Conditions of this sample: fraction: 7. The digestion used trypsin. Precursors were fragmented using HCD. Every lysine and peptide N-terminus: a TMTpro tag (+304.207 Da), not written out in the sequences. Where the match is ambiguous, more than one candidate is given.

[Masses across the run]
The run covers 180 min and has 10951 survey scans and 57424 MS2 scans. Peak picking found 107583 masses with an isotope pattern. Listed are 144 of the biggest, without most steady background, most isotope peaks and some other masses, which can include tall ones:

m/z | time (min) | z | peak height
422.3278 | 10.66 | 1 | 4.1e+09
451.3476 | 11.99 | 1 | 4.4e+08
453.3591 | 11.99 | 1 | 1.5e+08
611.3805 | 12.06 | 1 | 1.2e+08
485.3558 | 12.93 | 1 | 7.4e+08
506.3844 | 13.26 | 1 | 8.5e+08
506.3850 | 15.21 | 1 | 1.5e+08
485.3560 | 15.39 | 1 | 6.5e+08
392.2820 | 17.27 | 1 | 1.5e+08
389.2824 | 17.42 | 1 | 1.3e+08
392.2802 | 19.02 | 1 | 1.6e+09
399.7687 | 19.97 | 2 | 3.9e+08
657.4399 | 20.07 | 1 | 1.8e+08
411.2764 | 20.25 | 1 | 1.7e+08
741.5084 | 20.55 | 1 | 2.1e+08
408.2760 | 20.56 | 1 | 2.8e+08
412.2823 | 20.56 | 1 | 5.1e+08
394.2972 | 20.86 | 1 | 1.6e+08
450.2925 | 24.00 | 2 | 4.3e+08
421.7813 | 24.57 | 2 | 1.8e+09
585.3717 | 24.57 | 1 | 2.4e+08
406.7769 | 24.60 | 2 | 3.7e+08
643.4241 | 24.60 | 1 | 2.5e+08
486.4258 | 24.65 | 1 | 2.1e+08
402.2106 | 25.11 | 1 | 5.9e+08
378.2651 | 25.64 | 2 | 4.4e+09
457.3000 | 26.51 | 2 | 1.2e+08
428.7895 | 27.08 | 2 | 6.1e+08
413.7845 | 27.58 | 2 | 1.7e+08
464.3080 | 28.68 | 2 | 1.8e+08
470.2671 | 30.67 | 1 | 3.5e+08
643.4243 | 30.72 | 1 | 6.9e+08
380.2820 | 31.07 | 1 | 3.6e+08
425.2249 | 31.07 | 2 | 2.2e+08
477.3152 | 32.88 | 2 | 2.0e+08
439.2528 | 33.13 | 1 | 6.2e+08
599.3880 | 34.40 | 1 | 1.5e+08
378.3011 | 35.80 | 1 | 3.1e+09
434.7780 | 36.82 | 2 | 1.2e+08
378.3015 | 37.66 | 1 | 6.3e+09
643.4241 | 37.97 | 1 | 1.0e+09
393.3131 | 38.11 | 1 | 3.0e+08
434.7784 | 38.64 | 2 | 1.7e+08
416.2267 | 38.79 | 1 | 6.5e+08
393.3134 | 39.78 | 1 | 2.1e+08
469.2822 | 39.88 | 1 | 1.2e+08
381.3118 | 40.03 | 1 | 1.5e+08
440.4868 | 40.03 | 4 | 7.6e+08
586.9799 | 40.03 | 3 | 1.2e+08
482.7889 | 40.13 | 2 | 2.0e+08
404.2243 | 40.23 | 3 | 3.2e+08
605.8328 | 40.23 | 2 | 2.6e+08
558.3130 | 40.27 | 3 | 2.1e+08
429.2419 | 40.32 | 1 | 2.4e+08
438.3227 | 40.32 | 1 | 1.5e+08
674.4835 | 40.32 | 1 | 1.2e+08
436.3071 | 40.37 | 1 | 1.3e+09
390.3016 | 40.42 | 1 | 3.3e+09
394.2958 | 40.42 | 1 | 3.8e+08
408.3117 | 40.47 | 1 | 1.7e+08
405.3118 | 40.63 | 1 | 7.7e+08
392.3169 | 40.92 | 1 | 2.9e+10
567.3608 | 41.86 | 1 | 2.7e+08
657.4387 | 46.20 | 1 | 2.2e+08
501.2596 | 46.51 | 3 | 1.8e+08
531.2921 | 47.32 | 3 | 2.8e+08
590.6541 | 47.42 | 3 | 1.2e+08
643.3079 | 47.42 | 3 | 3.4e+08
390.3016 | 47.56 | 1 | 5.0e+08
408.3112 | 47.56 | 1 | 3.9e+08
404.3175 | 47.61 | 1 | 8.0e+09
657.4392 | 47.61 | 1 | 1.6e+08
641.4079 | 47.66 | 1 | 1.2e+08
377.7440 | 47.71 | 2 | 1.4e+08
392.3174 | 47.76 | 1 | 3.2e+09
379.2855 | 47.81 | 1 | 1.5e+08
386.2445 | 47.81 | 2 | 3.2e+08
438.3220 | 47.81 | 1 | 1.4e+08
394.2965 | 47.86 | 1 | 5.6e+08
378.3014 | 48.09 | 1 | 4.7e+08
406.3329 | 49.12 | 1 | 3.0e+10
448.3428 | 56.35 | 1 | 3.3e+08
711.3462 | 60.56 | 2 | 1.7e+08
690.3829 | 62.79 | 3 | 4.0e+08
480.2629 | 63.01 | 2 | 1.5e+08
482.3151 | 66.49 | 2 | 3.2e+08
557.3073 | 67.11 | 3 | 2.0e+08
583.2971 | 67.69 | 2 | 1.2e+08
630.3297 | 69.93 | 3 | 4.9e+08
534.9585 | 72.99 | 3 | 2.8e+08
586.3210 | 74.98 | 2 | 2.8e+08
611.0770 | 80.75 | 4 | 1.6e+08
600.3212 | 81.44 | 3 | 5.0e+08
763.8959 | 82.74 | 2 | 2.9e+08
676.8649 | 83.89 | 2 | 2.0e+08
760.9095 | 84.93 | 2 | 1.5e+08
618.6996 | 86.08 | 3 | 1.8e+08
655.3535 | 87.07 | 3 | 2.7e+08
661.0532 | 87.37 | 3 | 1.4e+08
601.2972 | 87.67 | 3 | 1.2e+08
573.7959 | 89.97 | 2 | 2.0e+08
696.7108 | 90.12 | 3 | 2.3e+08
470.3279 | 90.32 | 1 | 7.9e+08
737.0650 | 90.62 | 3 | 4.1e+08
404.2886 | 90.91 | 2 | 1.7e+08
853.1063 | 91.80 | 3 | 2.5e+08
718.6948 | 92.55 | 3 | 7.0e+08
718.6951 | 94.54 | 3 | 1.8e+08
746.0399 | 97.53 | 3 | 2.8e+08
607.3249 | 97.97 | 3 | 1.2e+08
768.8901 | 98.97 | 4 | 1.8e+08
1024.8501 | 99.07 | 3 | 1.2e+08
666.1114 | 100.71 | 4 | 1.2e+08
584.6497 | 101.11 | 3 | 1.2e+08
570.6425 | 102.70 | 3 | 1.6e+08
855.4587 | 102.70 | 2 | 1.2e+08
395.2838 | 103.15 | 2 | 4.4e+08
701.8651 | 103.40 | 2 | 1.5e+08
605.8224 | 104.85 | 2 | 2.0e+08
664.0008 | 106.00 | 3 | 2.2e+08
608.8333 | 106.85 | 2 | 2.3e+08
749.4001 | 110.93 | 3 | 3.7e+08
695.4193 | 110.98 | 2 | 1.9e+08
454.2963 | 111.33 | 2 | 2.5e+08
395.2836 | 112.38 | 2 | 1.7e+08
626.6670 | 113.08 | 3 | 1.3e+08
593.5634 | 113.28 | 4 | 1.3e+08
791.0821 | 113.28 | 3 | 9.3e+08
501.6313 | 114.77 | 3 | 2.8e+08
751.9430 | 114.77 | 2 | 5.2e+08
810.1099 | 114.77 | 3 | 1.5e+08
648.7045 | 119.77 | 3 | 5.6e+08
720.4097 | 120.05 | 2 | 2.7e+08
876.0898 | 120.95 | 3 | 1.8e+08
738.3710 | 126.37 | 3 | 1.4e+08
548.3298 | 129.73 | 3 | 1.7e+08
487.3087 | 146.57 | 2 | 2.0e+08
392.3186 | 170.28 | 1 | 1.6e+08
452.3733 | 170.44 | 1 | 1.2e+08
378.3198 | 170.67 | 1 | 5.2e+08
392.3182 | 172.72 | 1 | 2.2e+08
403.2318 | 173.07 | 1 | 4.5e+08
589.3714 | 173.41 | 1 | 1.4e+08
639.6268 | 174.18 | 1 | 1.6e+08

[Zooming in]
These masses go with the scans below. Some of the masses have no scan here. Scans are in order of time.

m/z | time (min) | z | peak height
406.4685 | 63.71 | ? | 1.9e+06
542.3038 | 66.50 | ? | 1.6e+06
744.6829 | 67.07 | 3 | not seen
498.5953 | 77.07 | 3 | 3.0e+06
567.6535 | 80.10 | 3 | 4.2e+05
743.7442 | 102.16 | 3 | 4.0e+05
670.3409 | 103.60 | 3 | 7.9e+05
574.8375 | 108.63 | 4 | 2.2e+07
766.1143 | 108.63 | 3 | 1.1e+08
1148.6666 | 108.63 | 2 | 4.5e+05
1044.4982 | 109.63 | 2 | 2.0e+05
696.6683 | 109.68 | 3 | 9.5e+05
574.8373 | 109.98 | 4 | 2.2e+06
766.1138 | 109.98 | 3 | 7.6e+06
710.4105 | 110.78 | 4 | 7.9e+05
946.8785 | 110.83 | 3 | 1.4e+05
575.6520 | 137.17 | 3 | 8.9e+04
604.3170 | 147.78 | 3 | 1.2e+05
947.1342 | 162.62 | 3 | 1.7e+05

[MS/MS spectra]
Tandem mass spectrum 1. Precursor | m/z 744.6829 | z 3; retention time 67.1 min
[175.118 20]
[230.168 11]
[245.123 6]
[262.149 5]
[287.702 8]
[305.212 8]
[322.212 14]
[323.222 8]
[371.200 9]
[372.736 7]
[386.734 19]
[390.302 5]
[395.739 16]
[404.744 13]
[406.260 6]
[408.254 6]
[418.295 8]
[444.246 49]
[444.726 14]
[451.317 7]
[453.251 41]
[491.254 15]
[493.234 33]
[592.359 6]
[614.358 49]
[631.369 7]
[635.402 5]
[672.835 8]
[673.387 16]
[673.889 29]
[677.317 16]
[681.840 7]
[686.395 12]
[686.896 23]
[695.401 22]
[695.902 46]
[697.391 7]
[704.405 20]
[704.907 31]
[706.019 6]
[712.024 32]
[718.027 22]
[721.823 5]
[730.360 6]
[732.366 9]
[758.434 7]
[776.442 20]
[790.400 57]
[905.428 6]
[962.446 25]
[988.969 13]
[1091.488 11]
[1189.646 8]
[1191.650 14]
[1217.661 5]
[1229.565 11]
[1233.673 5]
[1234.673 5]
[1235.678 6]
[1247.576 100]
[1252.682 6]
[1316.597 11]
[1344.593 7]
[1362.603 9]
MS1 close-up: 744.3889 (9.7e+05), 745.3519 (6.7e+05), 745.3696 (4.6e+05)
Peptide call: LRS[+79.9663]EDGVEGDLGETQSR - almost certain
Labelled peaks: 175.118 is y1, 262.149 is y2, 491.254 is y4, 677.317 is y6, 790.400 is y7, 905.428 is y8, 962.446 is y9, 1091.488 is y10, 1247.576 is y12, 1362.603 is y13, 418.295 is b1, 287.702 is b2++, 371.200 is b3++, 493.234 is b5++, 721.823 is b10++, 245.123 is y2-NH3, 1229.565 is y12-H2O, 1344.593 is y13-H2O, 322.212 is b3-H3PO4++, 386.734 is b4-H3PO4++, 444.246 is b5-H3PO4++, 672.835 is b10-H3PO4++, 390.302 is a1, 712.024 is p-H3PO4+++, 305.212 is tag ion

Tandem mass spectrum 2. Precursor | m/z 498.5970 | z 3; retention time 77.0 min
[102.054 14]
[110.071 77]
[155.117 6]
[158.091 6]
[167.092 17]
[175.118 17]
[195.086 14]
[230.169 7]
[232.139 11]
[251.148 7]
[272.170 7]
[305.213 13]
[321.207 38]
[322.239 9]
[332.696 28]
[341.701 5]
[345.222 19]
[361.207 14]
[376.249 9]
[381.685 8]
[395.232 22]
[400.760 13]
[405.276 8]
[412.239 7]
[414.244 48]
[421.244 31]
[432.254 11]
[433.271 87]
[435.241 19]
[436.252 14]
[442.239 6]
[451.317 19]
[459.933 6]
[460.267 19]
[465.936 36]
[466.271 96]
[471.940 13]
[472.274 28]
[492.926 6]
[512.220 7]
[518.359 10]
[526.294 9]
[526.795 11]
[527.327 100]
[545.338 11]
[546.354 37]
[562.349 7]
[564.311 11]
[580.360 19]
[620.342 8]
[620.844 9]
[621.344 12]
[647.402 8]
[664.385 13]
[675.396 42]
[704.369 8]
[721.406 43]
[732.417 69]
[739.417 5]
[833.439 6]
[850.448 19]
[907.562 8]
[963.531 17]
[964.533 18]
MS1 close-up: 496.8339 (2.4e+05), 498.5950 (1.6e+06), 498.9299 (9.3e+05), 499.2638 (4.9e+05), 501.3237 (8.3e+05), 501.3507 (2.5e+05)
Peptide call: QLEGHLS[+79.9663]LGR - almost certain
Labelled peaks: 175.118 is y1, 232.139 is y2, 345.222 is y3, 512.220 is y4, 381.685 is y6++, 433.271 is b1, 546.354 is b2, 675.396 is b3, 732.417 is b4, 435.241 is b5++, 158.091 is y1-NH3, 414.244 is y4-H3PO4, 527.327 is y5-H3PO4, 664.385 is y6-H3PO4, 332.696 is y6-H3PO4++, 721.406 is y7-H3PO4, 361.207 is y7-H3PO4++, 850.448 is y8-H3PO4, 963.531 is y9-H3PO4, 526.294 is b7-H3PO4++, 405.276 is a1, 518.359 is a2, 647.402 is a3, 465.936 is p-H3PO4+++, 167.092 is int. GH-CO, 195.086 is int. GH, 251.148 is int. HL, 102.054 is Imm-E, 110.071 is Imm-H, 305.213 is tag ion, 526.795 is b7-H3PO4++ isotope, 964.533 is y9-H3PO4 isotope

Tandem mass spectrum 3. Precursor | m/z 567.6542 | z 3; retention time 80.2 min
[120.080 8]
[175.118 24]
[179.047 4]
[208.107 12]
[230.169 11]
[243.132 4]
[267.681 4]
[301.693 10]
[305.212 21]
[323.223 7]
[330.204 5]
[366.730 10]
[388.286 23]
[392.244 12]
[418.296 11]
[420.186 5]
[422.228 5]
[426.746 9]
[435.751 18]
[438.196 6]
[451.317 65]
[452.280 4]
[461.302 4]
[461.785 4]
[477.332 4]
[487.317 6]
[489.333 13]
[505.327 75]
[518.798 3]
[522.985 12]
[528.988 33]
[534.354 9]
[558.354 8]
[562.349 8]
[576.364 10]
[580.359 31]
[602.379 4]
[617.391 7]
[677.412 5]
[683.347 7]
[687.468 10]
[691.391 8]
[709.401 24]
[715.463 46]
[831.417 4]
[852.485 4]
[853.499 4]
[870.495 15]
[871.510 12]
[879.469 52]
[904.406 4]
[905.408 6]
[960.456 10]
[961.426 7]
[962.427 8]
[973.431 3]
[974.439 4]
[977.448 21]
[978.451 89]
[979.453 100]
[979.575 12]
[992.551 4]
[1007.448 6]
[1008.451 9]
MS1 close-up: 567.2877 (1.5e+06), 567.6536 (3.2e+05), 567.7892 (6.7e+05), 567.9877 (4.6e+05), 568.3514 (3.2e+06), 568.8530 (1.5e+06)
Peptide call: LASTSDIEEK - almost certain
Labelled peaks: 451.317 is y1, 580.359 is y2, 709.401 is y3, 418.296 is b1, 489.333 is b2, 576.364 is b3, 677.412 is b4, 879.469 is b6, 992.551 is b7, 562.349 is y2-H2O, 691.391 is y3-H2O, 558.354 is b3-H2O, 305.212 is tag ion

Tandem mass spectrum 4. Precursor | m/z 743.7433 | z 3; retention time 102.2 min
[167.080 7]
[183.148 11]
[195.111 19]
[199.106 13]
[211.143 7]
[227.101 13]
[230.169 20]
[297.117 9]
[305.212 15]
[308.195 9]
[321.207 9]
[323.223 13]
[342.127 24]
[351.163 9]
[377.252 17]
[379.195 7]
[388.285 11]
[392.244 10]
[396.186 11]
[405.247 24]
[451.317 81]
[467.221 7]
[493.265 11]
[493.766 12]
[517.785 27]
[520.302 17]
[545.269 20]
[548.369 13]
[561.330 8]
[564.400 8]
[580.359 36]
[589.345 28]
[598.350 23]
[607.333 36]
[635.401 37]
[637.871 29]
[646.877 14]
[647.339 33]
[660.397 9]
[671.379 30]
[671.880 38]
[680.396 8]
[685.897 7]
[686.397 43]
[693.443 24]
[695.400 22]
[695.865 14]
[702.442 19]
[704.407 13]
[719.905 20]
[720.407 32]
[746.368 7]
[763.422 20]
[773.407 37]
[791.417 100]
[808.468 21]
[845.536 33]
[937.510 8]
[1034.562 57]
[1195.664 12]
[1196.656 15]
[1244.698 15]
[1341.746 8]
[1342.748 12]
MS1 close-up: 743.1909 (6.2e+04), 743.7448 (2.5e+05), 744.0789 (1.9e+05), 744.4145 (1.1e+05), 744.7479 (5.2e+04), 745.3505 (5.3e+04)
Peptide call: SQSPSPPPLPEDLEK - almost certain
Labelled peaks: 451.317 is y1, 580.359 is y2, 693.443 is y3, 808.468 is y4, 937.510 is y5, 1034.562 is y6, 517.785 is y6++, 1244.698 is y8, 1341.746 is y9, 671.379 is y9++, 719.905 is y10++, 763.422 is y11++, 392.244 is b1, 520.302 is b2, 607.333 is b3, 791.417 is b5, 1195.664 is b9, 773.407 is b5-H2O, 183.148 is int. PL-CO, 195.111 is int. PP, 199.106 is int. PE-CO, 211.143 is int. PL, 227.101 is int. PE, 308.195 is int. PPL, 342.127 is int. PED, 379.195 is int. PSPP, 405.247 is int. PPPL, 305.212 is tag ion, 671.880 is y9++ isotope, 720.407 is y10++ isotope, 1342.748 is y9 isotope

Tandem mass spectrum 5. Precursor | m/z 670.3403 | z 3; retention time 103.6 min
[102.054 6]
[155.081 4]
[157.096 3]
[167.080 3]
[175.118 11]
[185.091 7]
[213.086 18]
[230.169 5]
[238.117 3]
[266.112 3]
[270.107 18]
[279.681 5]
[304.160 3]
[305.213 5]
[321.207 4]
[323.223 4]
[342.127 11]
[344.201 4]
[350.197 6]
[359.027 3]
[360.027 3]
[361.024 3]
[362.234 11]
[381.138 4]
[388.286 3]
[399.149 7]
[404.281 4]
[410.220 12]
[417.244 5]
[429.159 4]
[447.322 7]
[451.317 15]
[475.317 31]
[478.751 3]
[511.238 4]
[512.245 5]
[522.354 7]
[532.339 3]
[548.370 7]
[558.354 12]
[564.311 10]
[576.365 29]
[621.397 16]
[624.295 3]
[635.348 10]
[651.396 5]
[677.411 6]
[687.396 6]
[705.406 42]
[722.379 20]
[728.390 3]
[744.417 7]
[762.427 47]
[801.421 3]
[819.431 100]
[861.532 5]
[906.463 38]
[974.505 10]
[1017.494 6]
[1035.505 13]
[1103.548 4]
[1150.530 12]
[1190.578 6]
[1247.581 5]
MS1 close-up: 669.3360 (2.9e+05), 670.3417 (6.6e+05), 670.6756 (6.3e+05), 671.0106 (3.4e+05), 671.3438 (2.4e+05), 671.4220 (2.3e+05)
Peptide call: GITQ[+0.9840]GPDESPSAFLER - almost certain
Labelled peaks: 175.118 is y1, 304.160 is y2, 417.244 is y3, 564.311 is y4, 635.348 is y5, 722.379 is y6, 819.431 is y7, 410.220 is y7++, 906.463 is y8, 1035.505 is y9, 1150.530 is y10, 1247.581 is y11, 624.295 is y11++, 362.234 is b1, 475.317 is b2, 576.365 is b3, 705.406 is b4, 762.427 is b5, 974.505 is b7, 1103.548 is b8, 1190.578 is b9, 801.421 is y7-H2O, 1017.494 is y9-H2O, 558.354 is b3-H2O, 687.396 is b4-H2O, 744.417 is b5-H2O, 447.322 is a2, 548.370 is a3, 677.411 is a4, 155.081 is int. GP, 157.096 is int. SP-CO, 167.080 is int. SP-H2O, 185.091 is int. SP, 213.086 is int. PD, 270.107 is int. GPD, 342.127 is int. PDE, 399.149 is int. Q[+0.9840]GPD, 429.159 is int. PDES, 102.054 is Imm-E, 305.213 is tag ion

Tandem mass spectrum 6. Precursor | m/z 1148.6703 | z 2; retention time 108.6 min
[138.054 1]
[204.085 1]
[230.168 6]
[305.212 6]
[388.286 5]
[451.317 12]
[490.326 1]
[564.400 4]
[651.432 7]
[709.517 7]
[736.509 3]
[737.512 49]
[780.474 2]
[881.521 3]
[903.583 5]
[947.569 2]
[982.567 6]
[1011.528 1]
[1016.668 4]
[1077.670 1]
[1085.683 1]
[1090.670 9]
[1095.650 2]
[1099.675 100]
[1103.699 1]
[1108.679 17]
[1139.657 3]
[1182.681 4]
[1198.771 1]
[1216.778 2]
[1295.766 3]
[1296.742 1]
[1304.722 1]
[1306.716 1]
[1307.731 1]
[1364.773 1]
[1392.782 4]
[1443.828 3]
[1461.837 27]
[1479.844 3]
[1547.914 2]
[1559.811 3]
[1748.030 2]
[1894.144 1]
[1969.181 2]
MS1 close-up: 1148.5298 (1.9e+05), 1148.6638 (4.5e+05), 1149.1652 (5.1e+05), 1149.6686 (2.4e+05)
Peptide call: KPS[+79.9663]ISITTESLK - almost certain
Labelled peaks: 451.317 is y1, 564.400 is y2, 651.432 is y3, 780.474 is y4, 881.521 is y5, 982.567 is y6, 1095.650 is y7, 1182.681 is y8, 1295.766 is y9, 1559.811 is y11, 737.512 is b1, 1461.837 is y11-H3PO4, 903.583 is b3-H3PO4, 1016.668 is b4-H3PO4, 1103.699 is b5-H3PO4, 1216.778 is b6-H3PO4, 1296.742 is b6-H2O, 1547.914 is b9-H3PO4, 1748.030 is b11-H3PO4, 709.517 is a1, 1099.675 is p-H3PO4++, 1139.657 is p-H2O++, 305.212 is tag ion

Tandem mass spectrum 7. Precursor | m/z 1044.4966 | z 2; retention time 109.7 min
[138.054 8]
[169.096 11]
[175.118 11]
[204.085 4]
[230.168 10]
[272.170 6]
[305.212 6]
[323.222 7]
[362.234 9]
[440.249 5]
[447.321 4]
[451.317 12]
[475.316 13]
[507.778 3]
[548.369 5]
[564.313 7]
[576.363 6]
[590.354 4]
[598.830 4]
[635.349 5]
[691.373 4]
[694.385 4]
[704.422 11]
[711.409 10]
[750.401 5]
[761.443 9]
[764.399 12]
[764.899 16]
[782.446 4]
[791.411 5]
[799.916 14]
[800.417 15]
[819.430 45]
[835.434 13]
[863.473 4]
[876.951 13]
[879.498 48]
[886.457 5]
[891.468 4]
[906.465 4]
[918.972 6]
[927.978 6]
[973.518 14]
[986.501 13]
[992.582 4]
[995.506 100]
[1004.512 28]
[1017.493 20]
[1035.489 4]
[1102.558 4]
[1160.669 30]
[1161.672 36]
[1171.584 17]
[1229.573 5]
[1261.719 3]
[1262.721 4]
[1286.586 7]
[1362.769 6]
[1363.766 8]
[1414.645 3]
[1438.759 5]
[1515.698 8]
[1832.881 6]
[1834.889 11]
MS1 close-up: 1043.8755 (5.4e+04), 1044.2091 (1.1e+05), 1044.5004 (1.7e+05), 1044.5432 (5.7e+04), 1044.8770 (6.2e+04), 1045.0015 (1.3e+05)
Relative to scan 5, the neutral mass is about 78.98 Da heavier. Recurring here: scan 5's b1, b2, b3, y1, y4, y5 and y7.
Peptide call: GITQGPDES[+79.9663]PSAFLER - almost certain
Labelled peaks: 175.118 is y1, 564.313 is y4, 635.349 is y5, 819.430 is y7, 362.234 is b1, 475.316 is b2, 576.363 is b3, 704.422 is b4, 761.443 is b5, 973.518 is b7, 1102.558 is b8, 1017.493 is y9-H3PO4, 1229.573 is y11-H3PO4, 1286.586 is y12-H3PO4, 1414.645 is y13-H3PO4, 1515.698 is y14-H3PO4, 1171.584 is b9-H3PO4, 447.321 is a2, 548.369 is a3, 995.506 is p-H3PO4++, 1035.489 is p-H2O++, 305.212 is tag ion

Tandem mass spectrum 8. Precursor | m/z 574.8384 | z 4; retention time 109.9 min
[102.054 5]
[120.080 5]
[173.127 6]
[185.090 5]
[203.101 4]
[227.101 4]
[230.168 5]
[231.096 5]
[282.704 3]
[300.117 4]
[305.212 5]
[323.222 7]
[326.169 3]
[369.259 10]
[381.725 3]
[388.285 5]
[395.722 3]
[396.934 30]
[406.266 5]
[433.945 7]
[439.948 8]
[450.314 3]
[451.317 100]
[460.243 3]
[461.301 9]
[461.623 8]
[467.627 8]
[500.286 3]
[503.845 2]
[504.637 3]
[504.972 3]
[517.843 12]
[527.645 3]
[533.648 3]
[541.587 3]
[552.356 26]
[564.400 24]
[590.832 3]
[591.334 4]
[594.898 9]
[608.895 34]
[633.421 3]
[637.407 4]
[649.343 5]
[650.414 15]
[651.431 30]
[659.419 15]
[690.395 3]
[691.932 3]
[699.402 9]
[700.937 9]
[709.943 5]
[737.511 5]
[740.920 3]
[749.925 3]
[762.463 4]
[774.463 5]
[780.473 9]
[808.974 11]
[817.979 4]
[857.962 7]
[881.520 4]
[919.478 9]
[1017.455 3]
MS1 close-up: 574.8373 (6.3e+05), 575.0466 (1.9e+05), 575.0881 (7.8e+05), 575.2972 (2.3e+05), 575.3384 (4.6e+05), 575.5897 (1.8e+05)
The same neutral mass as scan 6, in a different charge state. A modification may sit on another residue here, which would move the fragments between the two sites. The peaks in common include scan 6's b1, y1, y2, y3, y4 and y5.
Peptide call: KPSIS[+79.9663]ITTESLK - almost certain
Labelled peaks: 451.317 is y1, 564.400 is y2, 282.704 is y2++, 651.431 is y3, 780.473 is y4, 881.520 is y5, 737.511 is b1, 369.259 is b1++, 461.301 is b3++, 517.843 is b4++, 633.421 is y3-H2O, 762.463 is y4-H2O, 552.356 is b5-H3PO4++, 608.895 is b6-H3PO4++, 659.419 is b7-H3PO4++, 699.402 is b7-H2O++, 709.943 is b8-H3PO4++, 749.925 is b8-H2O++, 774.463 is b9-H3PO4++, 817.979 is b10-H3PO4++, 857.962 is b10-H2O++, 185.090 is int. PS, 203.101 is int. TT, 231.096 is int. TE, 102.054 is Imm-E, 305.212 is tag ion

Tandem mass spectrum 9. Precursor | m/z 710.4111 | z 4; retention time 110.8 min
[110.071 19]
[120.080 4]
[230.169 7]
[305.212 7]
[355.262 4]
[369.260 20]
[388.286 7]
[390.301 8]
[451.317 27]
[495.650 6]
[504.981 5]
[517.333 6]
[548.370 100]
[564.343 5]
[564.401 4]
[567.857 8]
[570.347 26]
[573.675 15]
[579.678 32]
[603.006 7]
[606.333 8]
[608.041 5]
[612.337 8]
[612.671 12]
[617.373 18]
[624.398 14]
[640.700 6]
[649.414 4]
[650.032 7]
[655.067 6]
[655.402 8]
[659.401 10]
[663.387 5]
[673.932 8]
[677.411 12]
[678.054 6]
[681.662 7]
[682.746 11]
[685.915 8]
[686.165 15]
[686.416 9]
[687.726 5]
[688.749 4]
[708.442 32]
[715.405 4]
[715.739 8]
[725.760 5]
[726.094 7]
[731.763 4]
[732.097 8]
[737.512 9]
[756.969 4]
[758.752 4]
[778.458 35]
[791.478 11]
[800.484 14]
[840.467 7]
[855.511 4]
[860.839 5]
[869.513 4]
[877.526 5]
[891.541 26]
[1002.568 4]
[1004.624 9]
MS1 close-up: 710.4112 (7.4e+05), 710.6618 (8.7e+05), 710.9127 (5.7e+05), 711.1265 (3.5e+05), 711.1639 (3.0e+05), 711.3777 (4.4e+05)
Peptide call: KPAQTLVS[+79.9663]PSHLLTEPK - almost certain
Labelled peaks: 451.317 is y1, 548.370 is y2, 677.411 is y3, 778.458 is y4, 891.541 is y5, 1004.624 is y6, 663.387 is y9++, 737.512 is b1, 369.260 is b1++, 517.333 is b4++, 567.857 is b5++, 624.398 is b6++, 673.932 is b7++, 612.337 is b11+++, 650.032 is b12+++, 687.726 is b13+++, 659.401 is y3-H2O, 1002.568 is y16-H3PO4++, 708.442 is b8-H3PO4++, 756.969 is b9-H3PO4++, 800.484 is b10-H3PO4++, 840.467 is b10-H2O++, 685.915 is p-H3PO4++++, 110.071 is Imm-H, 305.212 is tag ion, 612.671 is b11+++ isotope, 686.165 is p-H3PO4++++ isotope, 686.416 is p-H3PO4++++ 2nd isotope

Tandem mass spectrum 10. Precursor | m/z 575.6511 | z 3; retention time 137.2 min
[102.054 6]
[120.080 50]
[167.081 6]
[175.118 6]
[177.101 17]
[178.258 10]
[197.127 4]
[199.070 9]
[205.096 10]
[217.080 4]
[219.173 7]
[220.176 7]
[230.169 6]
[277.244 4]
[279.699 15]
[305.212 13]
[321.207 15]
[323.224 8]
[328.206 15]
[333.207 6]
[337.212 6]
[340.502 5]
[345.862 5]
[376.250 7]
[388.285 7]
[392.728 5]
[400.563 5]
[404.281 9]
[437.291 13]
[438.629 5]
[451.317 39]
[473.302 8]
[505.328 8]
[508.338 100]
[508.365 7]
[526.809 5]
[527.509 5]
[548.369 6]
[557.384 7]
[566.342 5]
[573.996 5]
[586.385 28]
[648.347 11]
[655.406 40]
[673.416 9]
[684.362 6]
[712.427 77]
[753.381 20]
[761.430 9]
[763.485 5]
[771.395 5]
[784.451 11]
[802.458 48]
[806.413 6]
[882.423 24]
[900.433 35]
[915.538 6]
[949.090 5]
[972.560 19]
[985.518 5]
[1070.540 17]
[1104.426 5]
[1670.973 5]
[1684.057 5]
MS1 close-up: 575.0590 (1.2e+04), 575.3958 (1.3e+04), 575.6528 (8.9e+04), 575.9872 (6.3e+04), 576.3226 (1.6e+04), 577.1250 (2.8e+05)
Peptide call: VS[+79.9663]LSEIGFGK - almost certain
Labelled peaks: 451.317 is y1, 508.338 is y2, 655.406 is y3, 328.206 is y3++, 712.427 is y4, 404.281 is b1, 684.362 is b3, 771.395 is b4, 900.433 is b5, 1070.540 is b7, 473.302 is b2-H3PO4, 586.385 is b3-H3PO4, 673.416 is b4-H3PO4, 753.381 is b4-H2O, 802.458 is b5-H3PO4, 882.423 is b5-H2O, 915.538 is b6-H3PO4, 972.560 is b7-H3PO4, 177.101 is int. GF-CO, 199.070 is int. SE-H2O, 205.096 is int. GF, 217.080 is int. SE, 102.054 is Imm-E, 120.080 is Imm-F, 305.212 is tag ion

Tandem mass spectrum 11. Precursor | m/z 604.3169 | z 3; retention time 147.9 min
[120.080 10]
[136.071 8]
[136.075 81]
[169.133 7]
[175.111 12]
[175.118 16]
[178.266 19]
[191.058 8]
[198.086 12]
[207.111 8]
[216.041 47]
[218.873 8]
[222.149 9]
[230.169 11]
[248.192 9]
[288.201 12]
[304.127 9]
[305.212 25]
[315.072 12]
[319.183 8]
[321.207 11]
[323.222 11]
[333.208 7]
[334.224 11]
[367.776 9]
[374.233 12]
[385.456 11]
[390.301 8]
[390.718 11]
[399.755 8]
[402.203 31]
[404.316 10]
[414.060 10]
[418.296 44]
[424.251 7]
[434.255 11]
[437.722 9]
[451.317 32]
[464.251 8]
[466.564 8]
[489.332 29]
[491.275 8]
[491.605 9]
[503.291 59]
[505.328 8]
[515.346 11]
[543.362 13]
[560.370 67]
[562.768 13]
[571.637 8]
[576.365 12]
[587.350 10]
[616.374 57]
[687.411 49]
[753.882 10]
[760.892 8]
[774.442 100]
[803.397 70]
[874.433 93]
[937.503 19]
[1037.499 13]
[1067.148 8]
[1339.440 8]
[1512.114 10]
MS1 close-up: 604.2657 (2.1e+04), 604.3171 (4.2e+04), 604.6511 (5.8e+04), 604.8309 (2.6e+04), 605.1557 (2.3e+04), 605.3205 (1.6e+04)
Peptide call: IAAY[+79.9663]AYSALSQIR - almost certain
Labelled peaks: 175.118 is y1, 288.201 is y2, 503.291 is y4, 616.374 is y5, 687.411 is y6, 774.442 is y7, 937.503 is y8, 418.296 is b1, 489.332 is b2, 560.370 is b3, 803.397 is b4, 874.433 is b5, 1037.499 is b6, 390.301 is a1, 315.072 is int. AY[+79.9663], 136.075 is Imm-Y, 216.041 is Imm-Y(ph), 305.212 is tag ion

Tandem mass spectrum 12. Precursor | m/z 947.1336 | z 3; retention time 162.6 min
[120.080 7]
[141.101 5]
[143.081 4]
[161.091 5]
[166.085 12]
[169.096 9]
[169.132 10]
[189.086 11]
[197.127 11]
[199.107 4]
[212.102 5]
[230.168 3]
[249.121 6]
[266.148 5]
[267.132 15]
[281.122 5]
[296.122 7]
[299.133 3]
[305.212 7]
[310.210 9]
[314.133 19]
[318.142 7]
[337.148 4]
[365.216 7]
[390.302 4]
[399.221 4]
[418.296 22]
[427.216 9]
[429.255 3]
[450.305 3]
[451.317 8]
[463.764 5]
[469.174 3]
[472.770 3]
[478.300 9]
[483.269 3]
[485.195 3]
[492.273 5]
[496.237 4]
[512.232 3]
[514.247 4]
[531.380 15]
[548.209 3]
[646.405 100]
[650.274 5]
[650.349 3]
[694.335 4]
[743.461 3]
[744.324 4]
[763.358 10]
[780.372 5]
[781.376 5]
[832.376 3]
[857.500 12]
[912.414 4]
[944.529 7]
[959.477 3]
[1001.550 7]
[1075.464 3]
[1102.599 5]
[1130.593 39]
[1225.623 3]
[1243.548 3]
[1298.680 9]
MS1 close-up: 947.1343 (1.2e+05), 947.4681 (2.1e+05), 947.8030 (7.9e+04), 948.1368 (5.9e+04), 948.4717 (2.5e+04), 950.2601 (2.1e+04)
Peptide call: ILDPNSGEPAPVLSS[+79.9663]PTPTDLSTF - more likely than not; or ILDPNSGEPAPVLSSPT[+79.9663]PTDLSTF - less likely; or ILDPNSGEPAPVLS[+79.9663]SPTPTDLSTF - less likely
Positional isomers that this scan does not fully resolve.
Labelled peaks (best match): 166.085 is y1, 267.132 is y2, 780.372 is y7, 418.296 is b1, 531.380 is b2, 646.405 is b3, 743.461 is b4, 857.500 is b5, 944.529 is b6, 1001.550 is b7, 1130.593 is b8, 1298.680 is b10, 249.121 is y2-H2O, 390.302 is a1, 1102.599 is a8, 141.101 is int. PA-CO, 161.091 is int. ST-CO, 169.096 is int. PA, 169.132 is int. PV-CO, 189.086 is int. ST, 197.127 is int. PV, 199.107 is int. PT, 212.102 is int. PN, 266.148 is int. PAP, 281.122 is int. PNS-H2O, 296.122 is int. PTD-H2O, 299.133 is int. PNS, 310.210 is int. PVL, 314.133 is int. PTD, 365.216 is int. PAPV, 427.216 is int. PTDL, 478.300 is int. PAPVL, 485.195 is int. PNSGE, 512.232 is int. PTPTD, 514.247 is int. PTDLS, 120.080 is Imm-F, 305.212 is tag ion

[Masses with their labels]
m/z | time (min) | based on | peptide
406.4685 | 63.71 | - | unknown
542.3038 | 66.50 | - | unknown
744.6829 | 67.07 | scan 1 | LRS[+79.9663]EDGVEGDLGETQSR
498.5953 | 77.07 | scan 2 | QLEGHLS[+79.9663]LGR
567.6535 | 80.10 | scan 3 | LASTSDIEEK
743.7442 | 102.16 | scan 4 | SQSPSPPPLPEDLEK
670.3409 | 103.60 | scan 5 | GITQ[+0.9840]GPDESPSAFLER
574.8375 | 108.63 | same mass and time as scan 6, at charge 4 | KPS[+79.9663]ISITTESLK
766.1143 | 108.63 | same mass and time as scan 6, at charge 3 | KPS[+79.9663]ISITTESLK
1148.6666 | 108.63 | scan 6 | KPS[+79.9663]ISITTESLK
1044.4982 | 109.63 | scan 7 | GITQGPDES[+79.9663]PSAFLER
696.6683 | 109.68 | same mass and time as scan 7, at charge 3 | GITQGPDES[+79.9663]PSAFLER
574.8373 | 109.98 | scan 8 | KPSIS[+79.9663]ITTESLK
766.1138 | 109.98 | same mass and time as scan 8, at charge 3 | KPSIS[+79.9663]ITTESLK
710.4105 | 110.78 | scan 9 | KPAQTLVS[+79.9663]PSHLLTEPK
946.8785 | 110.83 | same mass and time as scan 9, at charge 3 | KPAQTLVS[+79.9663]PSHLLTEPK
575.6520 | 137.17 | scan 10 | VS[+79.9663]LSEIGFGK
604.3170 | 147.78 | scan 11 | IAAY[+79.9663]AYSALSQIR
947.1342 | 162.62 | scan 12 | ILDPNSGEPAPVLSS[+79.9663]PTPTDLSTF (site uncertain)